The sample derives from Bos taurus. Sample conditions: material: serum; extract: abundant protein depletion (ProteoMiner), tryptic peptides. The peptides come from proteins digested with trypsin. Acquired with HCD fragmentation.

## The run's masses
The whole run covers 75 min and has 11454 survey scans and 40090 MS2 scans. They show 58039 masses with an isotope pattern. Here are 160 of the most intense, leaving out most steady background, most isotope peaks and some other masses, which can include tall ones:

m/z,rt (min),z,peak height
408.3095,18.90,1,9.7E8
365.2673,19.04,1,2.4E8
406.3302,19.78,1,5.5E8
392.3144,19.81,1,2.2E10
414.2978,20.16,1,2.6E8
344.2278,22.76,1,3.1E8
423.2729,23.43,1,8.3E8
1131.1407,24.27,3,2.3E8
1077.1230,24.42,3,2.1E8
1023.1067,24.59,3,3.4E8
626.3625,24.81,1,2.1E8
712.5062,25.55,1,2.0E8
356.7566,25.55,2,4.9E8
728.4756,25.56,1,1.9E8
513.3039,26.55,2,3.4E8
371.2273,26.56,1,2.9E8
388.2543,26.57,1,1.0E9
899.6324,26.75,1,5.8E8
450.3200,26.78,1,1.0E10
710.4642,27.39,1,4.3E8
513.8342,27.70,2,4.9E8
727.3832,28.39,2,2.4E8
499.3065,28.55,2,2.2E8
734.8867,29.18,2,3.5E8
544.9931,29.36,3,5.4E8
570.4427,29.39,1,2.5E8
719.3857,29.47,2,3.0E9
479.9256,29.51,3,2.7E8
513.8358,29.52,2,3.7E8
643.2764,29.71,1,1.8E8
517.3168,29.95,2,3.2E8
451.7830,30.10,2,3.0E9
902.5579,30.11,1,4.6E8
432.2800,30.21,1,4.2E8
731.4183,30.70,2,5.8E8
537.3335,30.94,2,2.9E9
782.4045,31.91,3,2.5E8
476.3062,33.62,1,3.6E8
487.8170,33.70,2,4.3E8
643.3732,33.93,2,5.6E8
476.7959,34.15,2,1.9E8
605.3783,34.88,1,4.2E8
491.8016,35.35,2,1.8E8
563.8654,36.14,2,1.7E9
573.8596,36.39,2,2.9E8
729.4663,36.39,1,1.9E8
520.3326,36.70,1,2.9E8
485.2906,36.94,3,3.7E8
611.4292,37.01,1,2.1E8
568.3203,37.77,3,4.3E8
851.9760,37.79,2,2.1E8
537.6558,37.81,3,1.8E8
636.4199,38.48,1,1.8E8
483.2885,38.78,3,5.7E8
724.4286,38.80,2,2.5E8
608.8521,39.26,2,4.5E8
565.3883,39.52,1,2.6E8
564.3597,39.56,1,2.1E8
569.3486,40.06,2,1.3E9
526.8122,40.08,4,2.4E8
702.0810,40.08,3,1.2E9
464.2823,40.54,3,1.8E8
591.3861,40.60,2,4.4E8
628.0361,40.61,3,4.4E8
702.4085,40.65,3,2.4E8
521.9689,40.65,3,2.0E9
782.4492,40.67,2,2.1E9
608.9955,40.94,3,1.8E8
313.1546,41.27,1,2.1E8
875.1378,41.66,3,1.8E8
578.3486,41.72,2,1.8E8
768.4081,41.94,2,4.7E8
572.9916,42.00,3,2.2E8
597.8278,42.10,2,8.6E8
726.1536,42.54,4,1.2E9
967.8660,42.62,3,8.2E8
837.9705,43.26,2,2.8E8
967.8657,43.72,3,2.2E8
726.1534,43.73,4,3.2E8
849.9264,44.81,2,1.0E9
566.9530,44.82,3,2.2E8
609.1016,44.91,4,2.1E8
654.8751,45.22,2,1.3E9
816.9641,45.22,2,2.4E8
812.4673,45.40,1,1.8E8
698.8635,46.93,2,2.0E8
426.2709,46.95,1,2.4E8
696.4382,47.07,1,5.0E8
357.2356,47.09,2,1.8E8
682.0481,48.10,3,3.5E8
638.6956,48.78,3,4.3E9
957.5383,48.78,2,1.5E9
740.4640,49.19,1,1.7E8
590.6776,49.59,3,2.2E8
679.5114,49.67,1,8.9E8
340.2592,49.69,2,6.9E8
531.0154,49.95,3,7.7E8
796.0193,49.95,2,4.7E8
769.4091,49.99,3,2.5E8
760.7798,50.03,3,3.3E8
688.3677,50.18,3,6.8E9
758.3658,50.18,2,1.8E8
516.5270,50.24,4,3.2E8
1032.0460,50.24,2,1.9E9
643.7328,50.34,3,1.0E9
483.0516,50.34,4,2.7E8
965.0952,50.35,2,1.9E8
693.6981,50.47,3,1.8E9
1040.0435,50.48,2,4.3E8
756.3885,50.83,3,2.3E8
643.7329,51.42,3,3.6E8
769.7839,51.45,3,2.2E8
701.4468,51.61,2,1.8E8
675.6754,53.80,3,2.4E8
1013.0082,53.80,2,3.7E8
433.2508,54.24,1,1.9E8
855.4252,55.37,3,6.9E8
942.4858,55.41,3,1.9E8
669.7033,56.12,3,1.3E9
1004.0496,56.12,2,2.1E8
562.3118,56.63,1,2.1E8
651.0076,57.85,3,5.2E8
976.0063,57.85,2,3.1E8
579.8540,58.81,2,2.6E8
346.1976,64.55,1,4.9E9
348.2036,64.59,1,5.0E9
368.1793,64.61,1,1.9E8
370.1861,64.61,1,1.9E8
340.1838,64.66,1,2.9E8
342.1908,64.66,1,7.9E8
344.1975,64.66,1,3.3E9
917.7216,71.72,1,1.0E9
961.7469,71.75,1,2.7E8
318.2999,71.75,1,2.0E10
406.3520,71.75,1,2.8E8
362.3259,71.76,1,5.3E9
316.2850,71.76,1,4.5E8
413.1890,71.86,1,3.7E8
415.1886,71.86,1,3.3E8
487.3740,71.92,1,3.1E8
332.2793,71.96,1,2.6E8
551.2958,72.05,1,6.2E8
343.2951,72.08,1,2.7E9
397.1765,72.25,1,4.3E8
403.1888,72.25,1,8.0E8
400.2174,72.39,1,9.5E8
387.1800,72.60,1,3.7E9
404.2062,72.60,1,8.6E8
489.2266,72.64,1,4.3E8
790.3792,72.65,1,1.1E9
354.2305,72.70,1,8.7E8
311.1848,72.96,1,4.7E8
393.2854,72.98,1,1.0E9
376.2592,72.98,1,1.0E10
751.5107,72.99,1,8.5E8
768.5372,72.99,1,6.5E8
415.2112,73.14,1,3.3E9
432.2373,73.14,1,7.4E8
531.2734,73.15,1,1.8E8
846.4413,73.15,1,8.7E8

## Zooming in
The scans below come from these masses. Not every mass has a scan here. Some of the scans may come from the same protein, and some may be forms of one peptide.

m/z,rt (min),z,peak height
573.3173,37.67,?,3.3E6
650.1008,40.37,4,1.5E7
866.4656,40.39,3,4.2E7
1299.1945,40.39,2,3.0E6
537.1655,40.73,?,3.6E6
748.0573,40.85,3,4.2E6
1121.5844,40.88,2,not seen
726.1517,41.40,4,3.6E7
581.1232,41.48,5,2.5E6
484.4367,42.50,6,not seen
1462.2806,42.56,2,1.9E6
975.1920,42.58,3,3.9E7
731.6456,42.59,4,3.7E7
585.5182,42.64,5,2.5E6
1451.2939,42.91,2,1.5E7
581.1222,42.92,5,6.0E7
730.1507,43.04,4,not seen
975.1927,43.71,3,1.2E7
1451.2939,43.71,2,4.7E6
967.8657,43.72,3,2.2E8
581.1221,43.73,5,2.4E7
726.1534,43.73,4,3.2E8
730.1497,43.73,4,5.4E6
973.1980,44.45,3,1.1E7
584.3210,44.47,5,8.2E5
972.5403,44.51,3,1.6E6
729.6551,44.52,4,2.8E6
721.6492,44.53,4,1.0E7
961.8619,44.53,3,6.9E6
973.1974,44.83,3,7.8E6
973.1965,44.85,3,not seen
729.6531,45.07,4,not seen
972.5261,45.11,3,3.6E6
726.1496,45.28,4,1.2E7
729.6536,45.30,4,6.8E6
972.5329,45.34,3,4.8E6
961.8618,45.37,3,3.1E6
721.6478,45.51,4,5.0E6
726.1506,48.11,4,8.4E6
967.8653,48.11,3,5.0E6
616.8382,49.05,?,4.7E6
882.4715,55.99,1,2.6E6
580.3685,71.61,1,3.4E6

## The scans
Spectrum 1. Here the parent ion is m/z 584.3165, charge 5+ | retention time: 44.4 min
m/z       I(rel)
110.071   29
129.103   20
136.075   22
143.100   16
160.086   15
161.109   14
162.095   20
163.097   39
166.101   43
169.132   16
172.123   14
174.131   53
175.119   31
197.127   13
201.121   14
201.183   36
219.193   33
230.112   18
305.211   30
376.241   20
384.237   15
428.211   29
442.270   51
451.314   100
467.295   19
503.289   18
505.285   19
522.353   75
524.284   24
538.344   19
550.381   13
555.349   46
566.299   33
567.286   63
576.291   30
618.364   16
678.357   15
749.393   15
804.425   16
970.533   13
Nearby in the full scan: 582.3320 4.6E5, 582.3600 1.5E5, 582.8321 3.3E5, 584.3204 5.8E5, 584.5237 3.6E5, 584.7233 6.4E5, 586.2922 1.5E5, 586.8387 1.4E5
Candidates:
1. [+304.2054]-HIP[+15.9949]VVTQGSNVQSLTQDDGVAK[+304.2054], less likely, 30%
Protein: Complement C3 (C3, Q2UVX4, Bos taurus), if the peptide is right
Assignments:
mz,ion
110.071,imm. H
305.211,whole tag
384.237,b4++
442.270,b1+
451.314,y1+
522.353,y2+
555.349,b2+

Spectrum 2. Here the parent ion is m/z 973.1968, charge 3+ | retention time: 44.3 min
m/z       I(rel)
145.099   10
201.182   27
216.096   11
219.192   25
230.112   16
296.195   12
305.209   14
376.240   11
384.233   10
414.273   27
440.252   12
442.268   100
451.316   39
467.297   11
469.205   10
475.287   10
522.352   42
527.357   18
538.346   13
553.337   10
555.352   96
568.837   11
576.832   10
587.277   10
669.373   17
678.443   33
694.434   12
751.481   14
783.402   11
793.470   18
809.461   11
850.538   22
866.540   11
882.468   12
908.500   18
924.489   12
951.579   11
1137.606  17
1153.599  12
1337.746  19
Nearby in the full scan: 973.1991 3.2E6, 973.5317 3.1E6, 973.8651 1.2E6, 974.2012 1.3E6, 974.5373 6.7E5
Candidates: no reliable match

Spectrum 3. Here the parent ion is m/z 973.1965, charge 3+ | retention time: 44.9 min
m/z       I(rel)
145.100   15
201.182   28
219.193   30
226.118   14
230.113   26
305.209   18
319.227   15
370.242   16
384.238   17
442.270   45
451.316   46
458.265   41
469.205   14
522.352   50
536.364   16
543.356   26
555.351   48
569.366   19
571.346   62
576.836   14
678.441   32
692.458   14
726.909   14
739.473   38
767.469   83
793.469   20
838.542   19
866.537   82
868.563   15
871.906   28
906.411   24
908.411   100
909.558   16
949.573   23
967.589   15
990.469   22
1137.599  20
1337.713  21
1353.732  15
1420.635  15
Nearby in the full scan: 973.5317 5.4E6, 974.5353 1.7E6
Candidates:
1. [+304.2054]-HIP[+15.9949]VVTQGSNVQSLTQDDGVAK[+304.2054], less likely, 35%
2. [+304.2054]-H[+15.9949]IPVVTQGSNVQSLTQDDGVAK[+304.2054], less likely, 35%
Localization is not certain.
Protein: Complement C3 (C3, Q2UVX4, Bos taurus), if the peptide is right
Assignments for the leading candidate:
mz,ion
230.113,int. TQ
305.209,whole tag
384.238,b4++
442.270,b1+
451.316,y1+
522.352,y2+
555.351,b2+
576.836,b8++
678.441,y4+
726.909,b11++
739.473,a4+
767.469,b4+
793.469,y5+
838.542,a5+
866.537,b5+
949.573,b6-H2O+
967.589,b6+
1137.599,y8+
1337.713,y10+
1353.732,b10+

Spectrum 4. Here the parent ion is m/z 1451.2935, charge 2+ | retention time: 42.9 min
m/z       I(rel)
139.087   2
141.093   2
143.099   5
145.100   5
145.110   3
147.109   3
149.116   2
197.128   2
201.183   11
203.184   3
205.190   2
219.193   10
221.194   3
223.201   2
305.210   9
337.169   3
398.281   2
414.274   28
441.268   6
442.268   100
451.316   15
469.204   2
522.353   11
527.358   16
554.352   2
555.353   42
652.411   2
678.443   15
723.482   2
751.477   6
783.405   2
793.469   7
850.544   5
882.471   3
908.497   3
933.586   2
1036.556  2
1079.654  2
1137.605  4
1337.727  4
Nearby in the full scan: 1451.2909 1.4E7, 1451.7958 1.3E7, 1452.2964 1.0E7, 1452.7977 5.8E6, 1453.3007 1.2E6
Candidates:
1. [+304.2054]-HIPVVTQGSNVQSLTQDDGVAK[+304.2054], almost certain, 99%
Protein: Complement C3 (C3, Q2UVX4, Bos taurus)
Assignments:
mz,ion
197.128,int. PV
305.210,whole tag
414.274,a1+
442.268,b1+
451.316,y1+
522.353,y2+
527.358,a2+
555.353,b2+
652.411,b3+
678.443,y4+
723.482,a4+
751.477,b4+
793.469,y5+
850.544,b5+
908.497,y6+
933.586,b6-H2O+
1036.556,y7+
1079.654,b7+
1137.605,y8+
1337.727,b10+

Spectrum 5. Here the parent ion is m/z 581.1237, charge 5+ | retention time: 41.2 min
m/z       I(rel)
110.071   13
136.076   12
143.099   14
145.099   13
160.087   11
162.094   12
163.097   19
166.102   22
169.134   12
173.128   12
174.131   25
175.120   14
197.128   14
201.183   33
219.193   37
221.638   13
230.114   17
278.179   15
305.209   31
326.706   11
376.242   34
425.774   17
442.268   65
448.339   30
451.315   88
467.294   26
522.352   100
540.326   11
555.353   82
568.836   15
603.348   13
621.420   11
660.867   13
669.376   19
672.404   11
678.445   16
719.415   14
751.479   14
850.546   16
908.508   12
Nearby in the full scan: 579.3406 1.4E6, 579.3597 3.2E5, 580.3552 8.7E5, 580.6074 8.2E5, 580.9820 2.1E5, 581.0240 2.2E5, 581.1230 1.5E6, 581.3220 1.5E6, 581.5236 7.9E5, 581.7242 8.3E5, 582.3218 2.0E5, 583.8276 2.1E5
The same neutral mass as scan 4, in a different charge state, but 2 min earlier. Shared peaks include scan 4's b1+, b2+, b4+, b5+, y1+, y2+, y4+ and y6+.
Candidates:
1. [+304.2054]-HIPVVTQGSNVQSLTQDDGVAK[+304.2054], almost certain, 99%
Protein: Complement C3 (C3, Q2UVX4, Bos taurus)
Assignments:
mz,ion
110.071,imm. H
169.134,int. PV-CO
197.128,int. PV
221.638,b1++
230.114,int. TQ
278.179,b2++
305.209,whole tag
326.706,b3++
376.242,b4++
425.774,b5++
442.268,b1+
451.315,y1+
467.294,b6-H2O++
522.352,y2+
540.326,b7++
555.353,b2+
568.836,b8++
603.348,b9-H2O++
621.420,y3+
660.867,b10-NH3++
669.376,b10++
678.445,y4+
751.479,b4+
850.546,b5+
908.508,y6+

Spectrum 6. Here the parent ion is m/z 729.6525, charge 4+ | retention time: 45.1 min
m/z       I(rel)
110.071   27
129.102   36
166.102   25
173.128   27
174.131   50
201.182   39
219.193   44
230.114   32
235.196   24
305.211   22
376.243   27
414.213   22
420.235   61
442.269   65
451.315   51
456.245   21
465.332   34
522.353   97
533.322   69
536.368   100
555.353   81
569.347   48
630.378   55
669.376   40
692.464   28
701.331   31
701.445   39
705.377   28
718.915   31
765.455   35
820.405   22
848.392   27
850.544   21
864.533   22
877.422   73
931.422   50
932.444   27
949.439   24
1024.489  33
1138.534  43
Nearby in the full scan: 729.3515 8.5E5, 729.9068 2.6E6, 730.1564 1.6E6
Candidates: unknown

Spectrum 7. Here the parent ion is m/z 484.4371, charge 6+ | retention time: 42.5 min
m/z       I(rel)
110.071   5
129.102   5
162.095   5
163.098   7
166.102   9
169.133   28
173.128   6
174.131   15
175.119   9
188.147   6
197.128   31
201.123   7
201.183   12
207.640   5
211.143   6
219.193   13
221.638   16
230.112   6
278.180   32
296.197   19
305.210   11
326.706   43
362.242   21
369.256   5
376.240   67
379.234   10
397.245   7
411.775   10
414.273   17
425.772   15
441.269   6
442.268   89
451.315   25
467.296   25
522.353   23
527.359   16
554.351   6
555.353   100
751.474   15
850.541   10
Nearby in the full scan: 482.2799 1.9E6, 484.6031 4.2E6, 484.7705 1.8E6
The same neutral mass as scan 5, at another charge. Recurring here: that scan's b2++, b3++, b4+, b4++, b5+, b5++, y1+ and y2+.
Candidates:
1. [+304.2054]-HIPVVTQGSNVQSLTQDDGVAK[+304.2054], highly likely, 90%
Protein: Complement C3 (C3, Q2UVX4, Bos taurus)
Assignments:
mz,ion
110.071,imm. H
169.133,int. PV-CO
173.128,int. VT-CO
197.128,int. PV
201.123,int. VT
211.143,int. IP
221.638,b1++
230.112,int. TQ
278.180,b2++
296.197,int. PVV
305.210,whole tag
326.706,b3++
376.240,b4++
397.245,int. PVVT
414.273,a1+
425.772,b5++
442.268,b1+
451.315,y1+
467.296,b6-H2O++
522.353,y2+
527.359,a2+
555.353,b2+
751.474,b4+
850.541,b5+

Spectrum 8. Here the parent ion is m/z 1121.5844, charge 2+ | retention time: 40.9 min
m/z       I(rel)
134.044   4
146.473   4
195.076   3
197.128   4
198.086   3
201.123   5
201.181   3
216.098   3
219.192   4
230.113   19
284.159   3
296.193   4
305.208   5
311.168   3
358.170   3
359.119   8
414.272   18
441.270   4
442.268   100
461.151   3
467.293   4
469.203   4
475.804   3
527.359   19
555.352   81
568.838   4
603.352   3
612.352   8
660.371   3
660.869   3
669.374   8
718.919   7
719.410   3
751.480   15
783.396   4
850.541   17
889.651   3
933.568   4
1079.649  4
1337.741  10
Relative to scan 4, this peptide measures about 659.42 Da lighter. Shared peaks include that scan's b1+, b2+, b4+, b5+, b7+ and b10+.
Candidates:
1. [+304.2054]-HIPVVTQGSNVQSLTQDD, almost certain, 99%
Protein: Complement C3 (C3, Q2UVX4, Bos taurus)
Assignments:
mz,ion
134.044,y1+
197.128,int. PV
198.086,int. QS-H2O
201.123,int. VT
216.098,int. QS
230.113,int. TQ
296.193,int. PVV
358.170,int. GSNV
359.119,y3-H2O+
414.272,a1+
442.268,b1+
461.151,y4-NH3+
527.359,a2+
555.352,b2+
603.352,b9-H2O++
612.352,b9++
660.371,b10-H2O++
660.869,b10-NH3++
669.374,b10++
751.480,b4+
850.541,b5+
933.568,b6-H2O+
1079.649,b7+
1337.741,b10+

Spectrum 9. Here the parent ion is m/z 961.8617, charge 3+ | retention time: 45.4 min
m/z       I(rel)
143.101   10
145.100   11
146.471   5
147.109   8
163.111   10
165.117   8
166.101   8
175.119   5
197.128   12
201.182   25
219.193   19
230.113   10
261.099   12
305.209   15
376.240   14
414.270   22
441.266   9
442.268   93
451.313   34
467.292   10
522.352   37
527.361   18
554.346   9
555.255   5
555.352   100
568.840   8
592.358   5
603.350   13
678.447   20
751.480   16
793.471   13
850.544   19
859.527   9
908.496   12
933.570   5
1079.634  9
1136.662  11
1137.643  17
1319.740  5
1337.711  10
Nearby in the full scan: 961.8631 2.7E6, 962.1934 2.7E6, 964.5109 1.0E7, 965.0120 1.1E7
Compared with scan 4, the neutral mass is about 18.01 Da lighter. Recurring here: scan 4's b4+, b5+, b7+, y1+, y2+, y4+, y5+ and y6+. Moved by the same mass: scan 4's b10+ to 1319.740.
Candidates:
1. [+304.2054]-HIPVVTQGS[-18.0106]NVQSLTQDDGVAK[+304.2054], highly likely, 90%
Protein: Complement C3 (C3, Q2UVX4, Bos taurus)
Assignments:
mz,ion
197.128,int. PV
230.113,int. TQ
305.209,whole tag
376.240,b4++
414.270,a1+
442.268,b1+
451.313,y1+
467.292,b6-H2O++
522.352,y2+
527.361,a2+
555.352,b2+
568.840,b8++
603.350,b9++
678.447,y4+
751.480,b4+
793.471,y5+
850.544,b5+
908.496,y6+
933.570,b6-H2O+
1079.634,b7+
1136.662,b8+
1319.740,b10+
1337.711,y10+

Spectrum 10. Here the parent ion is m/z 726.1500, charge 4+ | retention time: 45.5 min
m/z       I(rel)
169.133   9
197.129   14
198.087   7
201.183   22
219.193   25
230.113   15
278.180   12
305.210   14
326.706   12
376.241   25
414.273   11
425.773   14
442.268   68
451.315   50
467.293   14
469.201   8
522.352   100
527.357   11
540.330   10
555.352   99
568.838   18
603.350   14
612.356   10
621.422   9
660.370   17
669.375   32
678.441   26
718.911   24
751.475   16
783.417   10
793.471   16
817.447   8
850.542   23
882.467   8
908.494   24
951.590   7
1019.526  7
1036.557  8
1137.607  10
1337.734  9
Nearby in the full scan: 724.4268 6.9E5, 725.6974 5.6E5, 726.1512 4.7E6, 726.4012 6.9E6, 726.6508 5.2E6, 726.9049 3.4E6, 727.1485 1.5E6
Same neutral mass as scan 4, at another charge, but 3 min later. Recurring here: that scan's b10+, y1+, y2+, y4+, y5+, y6+, y7+ and y8+.
Candidates:
1. [+304.2054]-HIPVVTQGSNVQSLTQDDGVAK[+304.2054], almost certain, 99%
Protein: Complement C3 (C3, Q2UVX4, Bos taurus)
Assignments:
mz,ion
169.133,int. PV-CO
197.129,int. PV
230.113,int. TQ
278.180,b2++
305.210,whole tag
326.706,b3++
376.241,b4++
414.273,a1+
425.773,b5++
442.268,b1+
451.315,y1+
467.293,b6-H2O++
522.352,y2+
527.357,a2+
540.330,b7++
555.352,b2+
568.838,b8++
603.350,b9-H2O++
612.356,b9++
621.422,y3+
660.370,b10-H2O++
669.375,b10++
678.441,y4+
718.911,b11++
751.475,b4+
793.471,y5+
817.447,b13-H2O++
850.542,b5+
908.494,y6+
951.590,b6+
1019.526,y7-NH3+
1036.557,y7+
1137.607,y8+
1337.734,b10+

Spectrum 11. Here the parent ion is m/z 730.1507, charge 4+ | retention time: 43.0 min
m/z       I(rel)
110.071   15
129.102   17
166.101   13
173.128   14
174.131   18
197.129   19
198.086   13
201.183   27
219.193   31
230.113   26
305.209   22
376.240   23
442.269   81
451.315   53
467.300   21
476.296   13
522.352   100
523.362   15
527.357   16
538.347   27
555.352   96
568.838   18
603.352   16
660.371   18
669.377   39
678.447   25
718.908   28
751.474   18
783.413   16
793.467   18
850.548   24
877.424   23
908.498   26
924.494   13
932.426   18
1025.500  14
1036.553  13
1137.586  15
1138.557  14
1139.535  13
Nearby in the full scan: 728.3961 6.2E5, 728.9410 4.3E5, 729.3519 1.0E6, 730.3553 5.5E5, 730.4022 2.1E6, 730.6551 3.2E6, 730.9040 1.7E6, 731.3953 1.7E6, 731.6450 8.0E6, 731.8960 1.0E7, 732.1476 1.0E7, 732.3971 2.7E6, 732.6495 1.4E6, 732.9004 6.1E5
Candidates: unidentified

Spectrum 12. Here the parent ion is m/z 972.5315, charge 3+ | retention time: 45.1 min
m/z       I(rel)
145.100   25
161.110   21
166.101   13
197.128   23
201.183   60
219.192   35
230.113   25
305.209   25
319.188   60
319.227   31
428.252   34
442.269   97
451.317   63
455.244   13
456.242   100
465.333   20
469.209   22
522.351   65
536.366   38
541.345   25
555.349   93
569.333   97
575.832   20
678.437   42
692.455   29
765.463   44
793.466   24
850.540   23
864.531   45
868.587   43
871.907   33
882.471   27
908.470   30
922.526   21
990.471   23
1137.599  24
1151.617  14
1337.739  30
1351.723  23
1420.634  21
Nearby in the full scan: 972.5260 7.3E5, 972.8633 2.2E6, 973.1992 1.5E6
Candidates: no confident match

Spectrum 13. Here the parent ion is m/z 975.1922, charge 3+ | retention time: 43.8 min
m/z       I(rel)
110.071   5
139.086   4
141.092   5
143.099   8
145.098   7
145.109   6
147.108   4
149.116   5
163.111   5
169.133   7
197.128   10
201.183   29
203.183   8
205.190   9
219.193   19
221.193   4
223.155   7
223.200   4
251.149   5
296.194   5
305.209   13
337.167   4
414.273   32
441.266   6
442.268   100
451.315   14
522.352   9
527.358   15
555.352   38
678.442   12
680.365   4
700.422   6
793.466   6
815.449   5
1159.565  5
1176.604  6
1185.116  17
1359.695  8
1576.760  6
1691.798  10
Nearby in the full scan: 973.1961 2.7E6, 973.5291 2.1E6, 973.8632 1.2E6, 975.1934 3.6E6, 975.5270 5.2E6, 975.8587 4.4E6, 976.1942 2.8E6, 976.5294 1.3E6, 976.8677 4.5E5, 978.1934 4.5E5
Candidates:
1. [+304.2054]-HIPVVTQGSNVQSLTQDDGVAK[+304.2054], carrying a sodium ion in place of a proton (+21.982 Da) at an undetermined site, about even, 40%
Protein: Complement C3 (C3, Q2UVX4, Bos taurus), if the peptide is right
Assignments:
mz,ion
110.071,imm. H
169.133,int. PV-CO
197.128,int. PV
296.194,int. PVV
305.209,whole tag
414.273,a1+
442.268,b1+
451.315,y1+
522.352,y2+
527.358,a2+
555.352,b2+
678.442,y4+
793.466,y5+
1176.604,y20-NH3++
1185.116,y20++
1359.695,y10+

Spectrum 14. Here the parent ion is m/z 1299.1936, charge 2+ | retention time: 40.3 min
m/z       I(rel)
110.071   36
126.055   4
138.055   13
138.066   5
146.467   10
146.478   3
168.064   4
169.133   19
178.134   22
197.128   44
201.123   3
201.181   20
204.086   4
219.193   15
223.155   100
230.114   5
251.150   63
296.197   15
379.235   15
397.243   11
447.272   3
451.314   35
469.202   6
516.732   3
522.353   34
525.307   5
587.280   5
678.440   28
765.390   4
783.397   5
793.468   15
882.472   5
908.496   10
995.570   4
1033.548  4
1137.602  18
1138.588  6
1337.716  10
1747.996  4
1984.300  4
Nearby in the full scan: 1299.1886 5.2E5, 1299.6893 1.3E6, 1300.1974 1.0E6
Against scan 10, this peptide measures about 304.20 Da lighter. The peaks in common include scan 10's y1+, y2+, y4+, y5+, y6+ and y8+. Shifted by that mass: that scan's b2+ to 251.150, b4+ to 447.272, b10+ to 1033.548.
Candidates:
1. HIPVVTQGSNVQSLTQDDGVAK[+304.2054], highly likely, 90%
Protein: Complement C3 (C3, Q2UVX4, Bos taurus)
Assignments:
mz,ion
110.071,imm. H
169.133,int. PV-CO
197.128,int. PV
201.123,int. VT
223.155,a2+
230.114,int. TQ
251.150,b2+
296.197,int. PVV
397.243,int. PVVT
447.272,b4+
451.314,y1+
522.353,y2+
678.440,y4+
793.468,y5+
908.496,y6+
1033.548,b10+
1137.602,y8+
1337.716,y10+

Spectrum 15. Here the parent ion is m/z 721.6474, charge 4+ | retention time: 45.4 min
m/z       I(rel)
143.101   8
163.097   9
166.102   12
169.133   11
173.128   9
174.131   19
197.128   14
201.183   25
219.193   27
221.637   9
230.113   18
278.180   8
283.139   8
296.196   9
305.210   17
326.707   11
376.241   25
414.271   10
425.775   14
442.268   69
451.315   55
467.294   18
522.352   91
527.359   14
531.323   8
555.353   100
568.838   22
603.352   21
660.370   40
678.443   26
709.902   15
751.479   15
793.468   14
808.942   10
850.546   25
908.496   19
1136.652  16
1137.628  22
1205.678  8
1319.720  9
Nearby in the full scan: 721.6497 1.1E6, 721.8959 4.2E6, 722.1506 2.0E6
Candidates:
1. [+304.2054]-HIPVVT[-18.0106]QGSNVQSLTQDDGVAK[+304.2054], about even, 50%
2. [+304.2054]-HIPVVTQGS[-18.0106]NVQSLTQDDGVAK[+304.2054], about even, 40%
Localization is not certain.
Protein: Complement C3 (C3, Q2UVX4, Bos taurus)
Assignments for the leading candidate:
mz,ion
169.133,int. PV-CO
197.128,int. PV
221.637,b1++
230.113,int. TQ
278.180,b2++
296.196,int. PVV
305.210,whole tag
326.707,b3++
376.241,b4++
414.271,a1+
425.775,b5++
442.268,b1+
451.315,y1+
467.294,b6++
522.352,y2+
527.359,a2+
531.323,b7++
555.353,b2+
603.352,b9++
660.370,b10++
678.443,y4+
709.902,b11++
751.479,b4+
793.468,y5+
808.942,b13-NH3++
850.546,b5+
908.496,y6+
1205.678,b9+
1319.720,b10+

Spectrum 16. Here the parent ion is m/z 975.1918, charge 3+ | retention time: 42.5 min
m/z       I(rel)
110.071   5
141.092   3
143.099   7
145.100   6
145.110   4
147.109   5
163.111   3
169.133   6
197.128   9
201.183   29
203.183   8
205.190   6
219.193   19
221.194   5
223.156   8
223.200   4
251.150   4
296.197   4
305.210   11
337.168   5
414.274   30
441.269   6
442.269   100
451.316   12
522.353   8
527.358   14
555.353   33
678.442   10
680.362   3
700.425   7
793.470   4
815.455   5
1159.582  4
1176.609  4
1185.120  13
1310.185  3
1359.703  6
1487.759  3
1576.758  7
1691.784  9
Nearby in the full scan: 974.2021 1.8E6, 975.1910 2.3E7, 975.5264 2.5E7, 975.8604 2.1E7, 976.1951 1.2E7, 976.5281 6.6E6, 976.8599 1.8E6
Candidates:
1. [+304.2054]-HIPVVTQGSNVQSLTQDDGVAK[+304.2054] + a sodium ion in place of a proton (+21.982 Da) (site open), about even, 40%
Protein: Complement C3 (C3, Q2UVX4, Bos taurus), if the peptide is right
Assignments:
mz,ion
110.071,imm. H
169.133,int. PV-CO
197.128,int. PV
296.197,int. PVV
305.210,whole tag
414.274,a1+
442.269,b1+
451.316,y1+
522.353,y2+
527.358,a2+
555.353,b2+
678.442,y4+
793.470,y5+
1159.582,y8+
1185.120,y20++
1359.703,y10+
1487.759,y11+

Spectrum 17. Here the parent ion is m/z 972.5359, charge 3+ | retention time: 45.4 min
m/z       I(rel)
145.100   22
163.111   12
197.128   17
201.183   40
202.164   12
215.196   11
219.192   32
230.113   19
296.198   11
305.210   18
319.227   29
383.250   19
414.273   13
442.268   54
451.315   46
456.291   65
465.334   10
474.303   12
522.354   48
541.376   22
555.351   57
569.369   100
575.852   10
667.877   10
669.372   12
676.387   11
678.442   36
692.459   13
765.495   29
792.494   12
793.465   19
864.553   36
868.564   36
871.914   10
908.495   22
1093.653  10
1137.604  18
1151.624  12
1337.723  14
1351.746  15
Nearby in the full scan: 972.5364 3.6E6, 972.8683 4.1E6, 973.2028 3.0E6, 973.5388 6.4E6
Candidates: unknown

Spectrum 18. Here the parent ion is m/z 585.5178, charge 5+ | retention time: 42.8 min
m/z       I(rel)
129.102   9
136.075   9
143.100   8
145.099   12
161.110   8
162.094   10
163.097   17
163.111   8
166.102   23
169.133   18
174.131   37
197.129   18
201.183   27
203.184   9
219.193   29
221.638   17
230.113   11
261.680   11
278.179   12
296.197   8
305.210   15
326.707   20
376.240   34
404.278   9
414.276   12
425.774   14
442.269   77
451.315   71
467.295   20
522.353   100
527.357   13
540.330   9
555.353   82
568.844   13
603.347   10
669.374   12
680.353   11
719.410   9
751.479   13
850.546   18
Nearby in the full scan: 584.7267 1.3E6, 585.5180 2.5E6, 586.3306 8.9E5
Relative to scan 5, this peptide measures about 21.97 Da heavier. Recurring here: scan 5's b4++, b5+, b5++, b7++, b8++, b10++, y1+ and y2+.
Candidates:
1. [+304.2054]-HIPVVTQGSNVQSLTQDDGVAK[+304.2054] plus a sodium ion in place of a proton (+21.982 Da), site not determined, highly likely, 90%
Protein: Complement C3 (C3, Q2UVX4, Bos taurus)
Assignments:
mz,ion
169.133,int. PV-CO
197.129,int. PV
221.638,b1++
230.113,int. TQ
261.680,y2++
278.179,b2++
296.197,int. PVV
305.210,whole tag
326.707,b3++
376.240,b4++
414.276,a1+
425.774,b5++
442.269,b1+
451.315,y1+
467.295,b6-H2O++
522.353,y2+
527.357,a2+
540.330,b7++
555.353,b2+
568.844,b8++
603.347,b9-H2O++
669.374,b10++
680.353,y10++
751.479,b4+
850.546,b5+

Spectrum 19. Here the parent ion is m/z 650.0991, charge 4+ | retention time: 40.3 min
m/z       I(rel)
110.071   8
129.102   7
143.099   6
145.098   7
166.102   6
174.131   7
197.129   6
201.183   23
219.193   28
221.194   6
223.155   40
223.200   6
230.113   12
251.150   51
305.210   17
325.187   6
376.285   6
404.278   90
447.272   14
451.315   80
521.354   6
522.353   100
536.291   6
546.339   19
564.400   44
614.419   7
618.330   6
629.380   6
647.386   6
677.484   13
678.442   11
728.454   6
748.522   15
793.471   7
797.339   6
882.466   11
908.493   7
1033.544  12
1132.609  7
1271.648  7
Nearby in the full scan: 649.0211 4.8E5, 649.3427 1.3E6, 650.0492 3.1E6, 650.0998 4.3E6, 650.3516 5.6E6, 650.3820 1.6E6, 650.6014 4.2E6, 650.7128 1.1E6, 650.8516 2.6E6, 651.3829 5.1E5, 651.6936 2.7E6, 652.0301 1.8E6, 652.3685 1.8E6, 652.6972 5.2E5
Same neutral mass as scan 14, at another charge and at about the same time. The peaks in common include scan 14's b2+, b4+, b10+, y1+, y2+, y4+, y5+ and y6+.
Candidates:
1. HIPVVTQGSNVQSLTQDDGVAK[+304.2054], almost certain, 99%
Protein: Complement C3 (C3, Q2UVX4, Bos taurus)
Assignments:
mz,ion
110.071,imm. H
197.129,int. PV
223.155,a2+
230.113,int. TQ
251.150,b2+
305.210,whole tag
447.272,b4+
451.315,y1+
522.353,y2+
546.339,b5+
629.380,b6-H2O+
647.386,b6+
678.442,y4+
793.471,y5+
908.493,y6+
1033.544,b10+
1132.609,b11+

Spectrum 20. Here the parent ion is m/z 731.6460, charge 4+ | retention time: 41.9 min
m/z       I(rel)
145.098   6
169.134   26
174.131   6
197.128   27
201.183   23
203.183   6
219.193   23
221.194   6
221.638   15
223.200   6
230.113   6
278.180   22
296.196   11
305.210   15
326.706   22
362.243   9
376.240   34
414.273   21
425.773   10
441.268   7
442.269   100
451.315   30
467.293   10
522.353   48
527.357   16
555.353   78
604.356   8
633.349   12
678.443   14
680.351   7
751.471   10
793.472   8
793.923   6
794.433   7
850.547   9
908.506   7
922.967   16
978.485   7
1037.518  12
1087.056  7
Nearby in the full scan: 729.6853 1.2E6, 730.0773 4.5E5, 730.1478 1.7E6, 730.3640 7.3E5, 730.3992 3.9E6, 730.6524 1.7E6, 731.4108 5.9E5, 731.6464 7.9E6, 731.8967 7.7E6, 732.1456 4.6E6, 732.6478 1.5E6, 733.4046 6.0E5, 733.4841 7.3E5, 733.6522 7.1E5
Same neutral mass as scan 18, in a different charge state. The peaks in common include that scan's b3++, b4+, b4++, b5+, b5++, y1+, y2+ and y10++.
Candidates:
1. [+304.2054]-HIPVVTQGSNVQSLTQDDGVAK[+304.2054] and a sodium ion in place of a proton (+21.982 Da), position not fixed by the fragments, highly likely, 90%
Protein: Complement C3 (C3, Q2UVX4, Bos taurus)
Assignments:
mz,ion
169.134,int. PV-CO
197.128,int. PV
221.638,b1++
230.113,int. TQ
278.180,b2++
296.196,int. PVV
305.210,whole tag
326.706,b3++
376.240,b4++
414.273,a1+
425.773,b5++
442.269,b1+
451.315,y1+
467.293,b6-H2O++
522.353,y2+
527.357,a2+
555.353,b2+
678.443,y4+
680.351,y10++
751.471,b4+
793.472,y5+
793.923,y12++
850.547,b5+
922.967,y15++
978.485,y16-NH3++
1037.518,y17++
1087.056,y18++

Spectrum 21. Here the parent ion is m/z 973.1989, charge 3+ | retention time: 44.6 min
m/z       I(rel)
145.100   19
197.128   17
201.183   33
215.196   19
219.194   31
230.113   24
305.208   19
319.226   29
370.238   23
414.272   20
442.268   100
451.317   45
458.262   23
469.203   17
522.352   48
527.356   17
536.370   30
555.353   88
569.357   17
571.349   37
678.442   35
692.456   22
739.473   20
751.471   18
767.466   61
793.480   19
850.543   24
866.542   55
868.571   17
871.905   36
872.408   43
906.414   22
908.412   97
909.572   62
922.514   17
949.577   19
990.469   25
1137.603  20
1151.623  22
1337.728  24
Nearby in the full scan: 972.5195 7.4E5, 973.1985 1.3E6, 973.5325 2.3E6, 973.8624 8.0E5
Candidates:
1. [+304.2054]-HIP[+15.9949]VVTQGSNVQSLTQDDGVAK[+304.2054], less likely, 25%
2. [+304.2054]-H[+15.9949]IPVVTQGSNVQSLTQDDGVAK[+304.2054], less likely, 10%
Localization is not certain.
Protein: Complement C3 (C3, Q2UVX4, Bos taurus), if the peptide is right
Assignments for the leading candidate:
mz,ion
230.113,int. TQ
414.272,a1+
442.268,b1+
451.317,y1+
522.352,y2+
527.356,a2+
555.353,b2+
678.442,y4+
739.473,a4+
767.466,b4+
793.480,y5+
866.542,b5+
949.577,b6-H2O+
1137.603,y8+
1337.728,y10+

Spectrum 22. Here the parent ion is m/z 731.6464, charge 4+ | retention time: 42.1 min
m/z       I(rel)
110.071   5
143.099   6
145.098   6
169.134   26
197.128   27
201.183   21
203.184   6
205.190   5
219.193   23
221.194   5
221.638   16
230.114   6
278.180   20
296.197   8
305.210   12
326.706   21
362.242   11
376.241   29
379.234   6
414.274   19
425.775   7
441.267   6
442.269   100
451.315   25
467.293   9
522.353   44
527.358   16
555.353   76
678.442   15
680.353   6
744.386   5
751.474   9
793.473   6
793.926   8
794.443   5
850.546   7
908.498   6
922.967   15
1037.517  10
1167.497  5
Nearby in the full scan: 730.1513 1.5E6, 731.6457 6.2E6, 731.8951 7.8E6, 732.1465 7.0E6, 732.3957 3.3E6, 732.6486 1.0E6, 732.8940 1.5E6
The same precursor as scan 20 and at about the same time. Shared peaks include scan 20's y1+, y2+, y4+, y5+, y10++, y12++, y15++ and y17++.
Candidates:
1. [+304.2054]-HIPVVTQGSNVQSLTQDDGVAK[+304.2054] + a sodium ion in place of a proton (+21.982 Da) (site open), highly likely, 90%
Protein: Complement C3 (C3, Q2UVX4, Bos taurus)
Assignments:
mz,ion
110.071,imm. H
169.134,int. PV-CO
197.128,int. PV
221.638,b1++
230.114,int. TQ
278.180,b2++
296.197,int. PVV
305.210,whole tag
326.706,b3++
376.241,b4++
414.274,a1+
425.775,b5++
442.269,b1+
451.315,y1+
467.293,b6-H2O++
522.353,y2+
527.358,a2+
555.353,b2+
678.442,y4+
680.353,y10++
744.386,y11++
751.474,b4+
793.473,y5+
793.926,y12++
850.546,b5+
922.967,y15++
1037.517,y17++

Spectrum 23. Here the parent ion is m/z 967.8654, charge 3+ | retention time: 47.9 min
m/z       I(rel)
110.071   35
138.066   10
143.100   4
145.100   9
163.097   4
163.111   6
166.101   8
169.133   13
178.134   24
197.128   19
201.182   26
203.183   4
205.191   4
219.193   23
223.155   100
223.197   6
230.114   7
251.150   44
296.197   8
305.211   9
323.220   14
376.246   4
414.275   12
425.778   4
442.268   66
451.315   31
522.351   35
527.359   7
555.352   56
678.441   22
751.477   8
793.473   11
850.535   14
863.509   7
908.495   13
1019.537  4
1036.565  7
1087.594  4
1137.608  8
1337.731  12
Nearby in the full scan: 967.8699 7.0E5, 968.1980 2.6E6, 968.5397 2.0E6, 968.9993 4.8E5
Same neutral mass as scan 4, at another charge, but 5 min later. Shared peaks include that scan's b10+, y1+, y2+, y4+, y5+, y6+, y7+ and y8+.
Candidates:
1. [+304.2054]-HIPVVTQGSNVQSLTQDDGVAK[+304.2054], almost certain, 99%
Protein: Complement C3 (C3, Q2UVX4, Bos taurus)
Assignments:
mz,ion
110.071,imm. H
169.133,int. PV-CO
197.128,int. PV
230.114,int. TQ
296.197,int. PVV
305.211,whole tag
376.246,b4++
414.275,a1+
425.778,b5++
442.268,b1+
451.315,y1+
522.351,y2+
527.359,a2+
555.352,b2+
678.441,y4+
751.477,b4+
793.473,y5+
850.535,b5+
908.495,y6+
1019.537,y7-NH3+
1036.565,y7+
1137.608,y8+
1337.731,b10+

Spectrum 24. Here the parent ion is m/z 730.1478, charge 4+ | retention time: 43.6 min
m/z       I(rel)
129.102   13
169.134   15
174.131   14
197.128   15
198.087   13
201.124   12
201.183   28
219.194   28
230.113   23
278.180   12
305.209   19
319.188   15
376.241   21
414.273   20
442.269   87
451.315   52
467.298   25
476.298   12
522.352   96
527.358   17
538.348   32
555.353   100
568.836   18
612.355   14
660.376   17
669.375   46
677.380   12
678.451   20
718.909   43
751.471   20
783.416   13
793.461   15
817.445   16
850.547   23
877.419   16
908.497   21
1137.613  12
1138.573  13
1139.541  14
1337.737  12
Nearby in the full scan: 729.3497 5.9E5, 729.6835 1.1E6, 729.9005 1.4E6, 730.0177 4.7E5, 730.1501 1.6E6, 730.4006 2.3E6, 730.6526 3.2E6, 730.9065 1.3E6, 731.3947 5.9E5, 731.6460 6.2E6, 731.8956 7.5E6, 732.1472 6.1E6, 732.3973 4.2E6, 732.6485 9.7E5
Candidates: no peptide assigned

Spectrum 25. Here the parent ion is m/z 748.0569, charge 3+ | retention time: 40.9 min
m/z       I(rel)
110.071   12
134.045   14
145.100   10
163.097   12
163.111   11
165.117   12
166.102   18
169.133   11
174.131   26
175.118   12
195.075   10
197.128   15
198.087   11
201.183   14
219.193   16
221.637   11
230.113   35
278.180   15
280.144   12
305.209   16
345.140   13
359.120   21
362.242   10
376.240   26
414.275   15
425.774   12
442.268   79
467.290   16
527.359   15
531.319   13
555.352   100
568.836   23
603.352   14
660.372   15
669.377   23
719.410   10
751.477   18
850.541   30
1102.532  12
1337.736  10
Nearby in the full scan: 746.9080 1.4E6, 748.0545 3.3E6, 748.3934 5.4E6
Same neutral mass as scan 8, in a different charge state and at about the same time. The peaks in common include that scan's b1+, b2+, b4+, b5+, b10+, b10++ and y1+.
Candidates:
1. [+304.2054]-HIPVVTQGSNVQSLTQDD, highly likely, 85%
Protein: Complement C3 (C3, Q2UVX4, Bos taurus)
Assignments:
mz,ion
110.071,imm. H
134.045,y1+
169.133,int. PV-CO
197.128,int. PV
221.637,b1++
230.113,int. TQ
278.180,b2++
305.209,whole tag
345.140,int. TQD
359.120,y3-H2O+
376.240,b4++
414.275,a1+
425.774,b5++
442.268,b1+
467.290,b6-H2O++
527.359,a2+
531.319,b7-H2O++
555.352,b2+
568.836,b8++
603.352,b9-H2O++
660.372,b10-H2O++
669.377,b10++
751.477,b4+
850.541,b5+
1337.736,b10+

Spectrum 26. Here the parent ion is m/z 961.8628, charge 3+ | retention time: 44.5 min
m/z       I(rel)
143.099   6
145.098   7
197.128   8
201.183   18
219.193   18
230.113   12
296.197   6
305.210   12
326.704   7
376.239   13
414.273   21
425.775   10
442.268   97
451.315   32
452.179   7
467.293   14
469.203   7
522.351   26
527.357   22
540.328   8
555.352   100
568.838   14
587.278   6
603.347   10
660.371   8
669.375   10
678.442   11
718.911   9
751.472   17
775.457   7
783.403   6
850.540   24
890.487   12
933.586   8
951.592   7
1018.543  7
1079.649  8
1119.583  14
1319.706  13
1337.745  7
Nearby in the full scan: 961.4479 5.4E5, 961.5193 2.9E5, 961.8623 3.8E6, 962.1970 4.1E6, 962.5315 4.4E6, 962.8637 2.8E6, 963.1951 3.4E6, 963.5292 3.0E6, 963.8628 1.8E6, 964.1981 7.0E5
The same precursor as scan 9. A modification may sit on another residue here, which would move the fragments between the two sites. Recurring here: scan 9's b4+, b4++, b5+, b7+, b8++, y1+, y2+ and y4+.
Candidates:
1. [+304.2054]-HIPVVTQGSNVQSLTQDD[-18.0106]GVAK[+304.2054], highly likely, 85%
2. [+304.2054]-HIPVVTQGSNVQSLTQD[-18.0106]DGVAK[+304.2054], less likely, 5%
Localization is not certain.
Protein: Complement C3 (C3, Q2UVX4, Bos taurus)
Assignments for the leading candidate:
mz,ion
197.128,int. PV
230.113,int. TQ
296.197,int. PVV
305.210,whole tag
326.704,b3++
376.239,b4++
414.273,a1+
425.775,b5++
442.268,b1+
451.315,y1+
467.293,b6-H2O++
522.351,y2+
527.357,a2+
540.328,b7++
555.352,b2+
568.838,b8++
603.347,b9-H2O++
669.375,b10++
678.442,y4+
718.911,b11++
751.472,b4+
775.457,y5+
850.540,b5+
890.487,y6+
933.586,b6-H2O+
951.592,b6+
1018.543,y7+
1079.649,b7+
1119.583,y8+
1319.706,y10+
1337.745,b10+

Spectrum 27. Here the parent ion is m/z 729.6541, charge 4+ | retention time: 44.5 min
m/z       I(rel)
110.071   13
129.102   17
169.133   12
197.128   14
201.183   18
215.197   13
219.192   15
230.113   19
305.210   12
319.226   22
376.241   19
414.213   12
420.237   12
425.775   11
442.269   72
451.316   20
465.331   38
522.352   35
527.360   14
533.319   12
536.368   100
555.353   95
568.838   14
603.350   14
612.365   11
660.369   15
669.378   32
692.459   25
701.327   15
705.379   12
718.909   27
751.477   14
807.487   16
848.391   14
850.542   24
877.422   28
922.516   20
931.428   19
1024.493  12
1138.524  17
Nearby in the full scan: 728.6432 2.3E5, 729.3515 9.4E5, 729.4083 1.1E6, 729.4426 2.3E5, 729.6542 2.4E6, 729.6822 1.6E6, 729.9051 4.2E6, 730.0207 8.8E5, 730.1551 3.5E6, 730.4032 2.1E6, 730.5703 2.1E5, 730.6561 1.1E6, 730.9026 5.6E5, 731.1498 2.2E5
Candidates: none found

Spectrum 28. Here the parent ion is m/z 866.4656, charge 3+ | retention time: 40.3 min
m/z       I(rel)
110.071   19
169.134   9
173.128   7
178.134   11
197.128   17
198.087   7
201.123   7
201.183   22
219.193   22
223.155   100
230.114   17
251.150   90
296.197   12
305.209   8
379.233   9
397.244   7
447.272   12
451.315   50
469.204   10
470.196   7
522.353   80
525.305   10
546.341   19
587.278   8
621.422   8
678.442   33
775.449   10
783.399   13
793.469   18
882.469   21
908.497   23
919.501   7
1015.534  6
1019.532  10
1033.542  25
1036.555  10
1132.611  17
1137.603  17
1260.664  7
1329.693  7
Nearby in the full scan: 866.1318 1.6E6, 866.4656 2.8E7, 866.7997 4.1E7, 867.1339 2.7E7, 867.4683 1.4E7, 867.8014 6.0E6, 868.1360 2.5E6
Same neutral mass as scan 14, in a different charge state and at about the same time. Shared peaks include that scan's b4+, b10+, y1+, y2+, y4+, y5+, y6+ and y8+.
Candidates:
1. HIPVVTQGSNVQSLTQDDGVAK[+304.2054], almost certain, 99%
Protein: Complement C3 (C3, Q2UVX4, Bos taurus)
Assignments:
mz,ion
110.071,imm. H
169.134,int. PV-CO
173.128,int. VT-CO
197.128,int. PV
201.123,int. VT
223.155,a2+
230.114,int. TQ
251.150,b2+
296.197,int. PVV
397.244,y5++
447.272,b4+
451.315,y1+
522.353,y2+
525.305,int. PVVTQ
546.341,b5+
621.422,y3+
678.442,y4+
775.449,b7+
793.469,y5+
908.497,y6+
919.501,b9+
1015.534,b10-H2O+
1019.532,y7-NH3+
1033.542,b10+
1036.555,y7+
1132.611,b11+
1137.603,y8+
1260.664,b12+
1329.693,b13-H2O+

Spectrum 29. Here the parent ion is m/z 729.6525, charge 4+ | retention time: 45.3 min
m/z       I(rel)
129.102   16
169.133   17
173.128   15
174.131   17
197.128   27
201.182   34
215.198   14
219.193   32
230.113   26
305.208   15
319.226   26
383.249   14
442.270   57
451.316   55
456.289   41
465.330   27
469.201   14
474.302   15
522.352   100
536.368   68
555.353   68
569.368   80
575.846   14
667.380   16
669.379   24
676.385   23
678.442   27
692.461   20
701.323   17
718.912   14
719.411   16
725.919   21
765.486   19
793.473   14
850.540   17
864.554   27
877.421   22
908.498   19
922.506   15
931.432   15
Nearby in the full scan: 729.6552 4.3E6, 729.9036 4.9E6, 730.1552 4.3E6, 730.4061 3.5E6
Candidates: none found

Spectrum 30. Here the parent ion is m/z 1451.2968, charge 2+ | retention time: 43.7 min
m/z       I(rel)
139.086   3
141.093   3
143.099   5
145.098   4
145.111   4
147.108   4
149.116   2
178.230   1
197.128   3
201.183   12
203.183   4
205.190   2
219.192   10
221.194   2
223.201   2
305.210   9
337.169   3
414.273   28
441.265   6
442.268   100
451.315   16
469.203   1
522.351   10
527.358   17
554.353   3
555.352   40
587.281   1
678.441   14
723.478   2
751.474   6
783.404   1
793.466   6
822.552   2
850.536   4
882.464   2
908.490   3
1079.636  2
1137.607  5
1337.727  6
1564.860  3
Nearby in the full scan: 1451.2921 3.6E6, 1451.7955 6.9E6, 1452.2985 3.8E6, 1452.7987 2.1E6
Same neutral mass as scan 7, in a different charge state. Shared peaks include that scan's b1+, b2+, b4+, b5+, y1+ and y2+.
Candidates:
1. [+304.2054]-HIPVVTQGSNVQSLTQDDGVAK[+304.2054], almost certain, 99%
Protein: Complement C3 (C3, Q2UVX4, Bos taurus)
Assignments:
mz,ion
197.128,int. PV
305.210,whole tag
414.273,a1+
442.268,b1+
451.315,y1+
522.351,y2+
527.358,a2+
555.352,b2+
678.441,y4+
723.478,a4+
751.474,b4+
793.466,y5+
850.536,b5+
908.490,y6+
1079.636,b7+
1137.607,y8+
1337.727,b10+
1564.860,b12+

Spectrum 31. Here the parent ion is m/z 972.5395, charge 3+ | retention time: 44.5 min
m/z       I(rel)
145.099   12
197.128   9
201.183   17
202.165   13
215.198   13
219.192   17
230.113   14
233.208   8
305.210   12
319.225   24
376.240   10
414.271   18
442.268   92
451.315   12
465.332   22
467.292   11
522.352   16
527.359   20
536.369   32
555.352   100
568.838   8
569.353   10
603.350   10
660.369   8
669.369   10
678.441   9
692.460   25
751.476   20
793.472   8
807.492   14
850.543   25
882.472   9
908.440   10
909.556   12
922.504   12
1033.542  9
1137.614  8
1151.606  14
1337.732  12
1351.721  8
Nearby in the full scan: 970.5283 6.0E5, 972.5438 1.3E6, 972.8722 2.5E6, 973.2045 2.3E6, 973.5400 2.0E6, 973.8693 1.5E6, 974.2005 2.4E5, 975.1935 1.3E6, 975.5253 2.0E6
Candidates: not identified

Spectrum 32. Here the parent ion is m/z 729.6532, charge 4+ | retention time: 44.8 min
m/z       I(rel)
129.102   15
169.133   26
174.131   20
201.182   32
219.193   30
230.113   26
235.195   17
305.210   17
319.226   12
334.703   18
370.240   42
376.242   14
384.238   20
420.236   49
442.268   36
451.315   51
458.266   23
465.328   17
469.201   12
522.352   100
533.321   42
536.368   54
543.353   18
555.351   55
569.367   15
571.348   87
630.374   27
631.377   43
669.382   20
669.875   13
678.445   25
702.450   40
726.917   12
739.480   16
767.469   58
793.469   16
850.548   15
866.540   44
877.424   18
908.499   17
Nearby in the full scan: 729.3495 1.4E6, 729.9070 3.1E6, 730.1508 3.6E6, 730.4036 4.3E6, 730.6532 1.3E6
Candidates: none found

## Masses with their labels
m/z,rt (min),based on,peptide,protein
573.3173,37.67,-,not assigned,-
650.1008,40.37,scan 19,HIPVVTQGSNVQSLTQDDGVAK[+304.2054],C3
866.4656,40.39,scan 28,HIPVVTQGSNVQSLTQDDGVAK[+304.2054],C3
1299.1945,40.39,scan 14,HIPVVTQGSNVQSLTQDDGVAK[+304.2054],C3
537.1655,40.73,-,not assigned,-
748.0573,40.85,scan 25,[+304.2054]-HIPVVTQGSNVQSLTQDD,C3
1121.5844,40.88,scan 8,[+304.2054]-HIPVVTQGSNVQSLTQDD,C3
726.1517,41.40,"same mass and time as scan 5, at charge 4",[+304.2054]-HIPVVTQGSNVQSLTQDDGVAK[+304.2054],C3
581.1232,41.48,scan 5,[+304.2054]-HIPVVTQGSNVQSLTQDDGVAK[+304.2054],C3
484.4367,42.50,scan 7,[+304.2054]-HIPVVTQGSNVQSLTQDDGVAK[+304.2054],C3
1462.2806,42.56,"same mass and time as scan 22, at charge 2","[+304.2054]-HIPVVTQGSNVQSLTQDDGVAK[+304.2054] plus a sodium ion in place of a proton (+21.982 Da), site not determined",C3
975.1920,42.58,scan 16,"[+304.2054]-HIPVVTQGSNVQSLTQDDGVAK[+304.2054] plus a sodium ion in place of a proton (+21.982 Da), site not determined (only a guess)","C3, if the peptide is right"
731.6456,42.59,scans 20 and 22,"[+304.2054]-HIPVVTQGSNVQSLTQDDGVAK[+304.2054] and a sodium ion in place of a proton (+21.982 Da), position not fixed by the fragments",C3
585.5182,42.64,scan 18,[+304.2054]-HIPVVTQGSNVQSLTQDDGVAK[+304.2054] + a sodium ion in place of a proton (+21.982 Da) (site open),C3
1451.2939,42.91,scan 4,[+304.2054]-HIPVVTQGSNVQSLTQDDGVAK[+304.2054],C3
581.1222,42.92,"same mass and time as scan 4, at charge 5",[+304.2054]-HIPVVTQGSNVQSLTQDDGVAK[+304.2054],C3
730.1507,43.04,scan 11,not assigned,-
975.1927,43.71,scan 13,[+304.2054]-HIPVVTQGSNVQSLTQDDGVAK[+304.2054] with a sodium ion in place of a proton (+21.982 Da) (unlocalised) (only a guess),"C3, if the peptide is right"
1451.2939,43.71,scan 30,[+304.2054]-HIPVVTQGSNVQSLTQDDGVAK[+304.2054],C3
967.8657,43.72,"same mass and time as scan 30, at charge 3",[+304.2054]-HIPVVTQGSNVQSLTQDDGVAK[+304.2054],C3
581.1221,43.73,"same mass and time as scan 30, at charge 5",[+304.2054]-HIPVVTQGSNVQSLTQDDGVAK[+304.2054],C3
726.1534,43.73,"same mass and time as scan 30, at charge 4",[+304.2054]-HIPVVTQGSNVQSLTQDDGVAK[+304.2054],C3
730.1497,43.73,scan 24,not assigned,-
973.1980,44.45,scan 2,not assigned,-
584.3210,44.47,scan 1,[+304.2054]-HIP[+15.9949]VVTQGSNVQSLTQDDGVAK[+304.2054] (only a guess),"C3, if the peptide is right"
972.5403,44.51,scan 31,not assigned,-
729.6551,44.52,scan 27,not assigned,-
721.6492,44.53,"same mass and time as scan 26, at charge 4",[+304.2054]-HIPVVTQGSNVQSLTQDD[-18.0106]GVAK[+304.2054] (site uncertain),C3
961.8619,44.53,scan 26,[+304.2054]-HIPVVTQGSNVQSLTQDD[-18.0106]GVAK[+304.2054] (site uncertain),C3
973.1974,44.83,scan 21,[+304.2054]-HIP[+15.9949]VVTQGSNVQSLTQDDGVAK[+304.2054] (only a guess),"C3, if the peptide is right"
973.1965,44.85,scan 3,[+304.2054]-HIP[+15.9949]VVTQGSNVQSLTQDDGVAK[+304.2054] (only a guess),"C3, if the peptide is right"
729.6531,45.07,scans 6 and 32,not assigned,-
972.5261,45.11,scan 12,not assigned,-
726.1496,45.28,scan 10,[+304.2054]-HIPVVTQGSNVQSLTQDDGVAK[+304.2054],C3
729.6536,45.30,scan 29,not assigned,-
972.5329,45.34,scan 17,not assigned,-
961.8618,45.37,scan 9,[+304.2054]-HIPVVTQGS[-18.0106]NVQSLTQDDGVAK[+304.2054],C3
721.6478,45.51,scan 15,[+304.2054]-HIPVVT[-18.0106]QGSNVQSLTQDDGVAK[+304.2054] (site uncertain),C3
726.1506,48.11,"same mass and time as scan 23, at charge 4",[+304.2054]-HIPVVTQGSNVQSLTQDDGVAK[+304.2054],C3
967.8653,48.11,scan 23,[+304.2054]-HIPVVTQGSNVQSLTQDDGVAK[+304.2054],C3
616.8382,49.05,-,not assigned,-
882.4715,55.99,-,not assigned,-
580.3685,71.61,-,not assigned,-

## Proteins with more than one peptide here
- Scans 4, 5, 7, 8, 9, 10, 14, 15, 18, 19, 20, 22, 23, 25, 26, 28 and 30: 2 peptides of Complement C3 (C3, Q2UVX4, Bos taurus). These scans cover residues 385-406 of its 1661 residues. Scans 1, 3, 13, 16 and 21 may belong here too.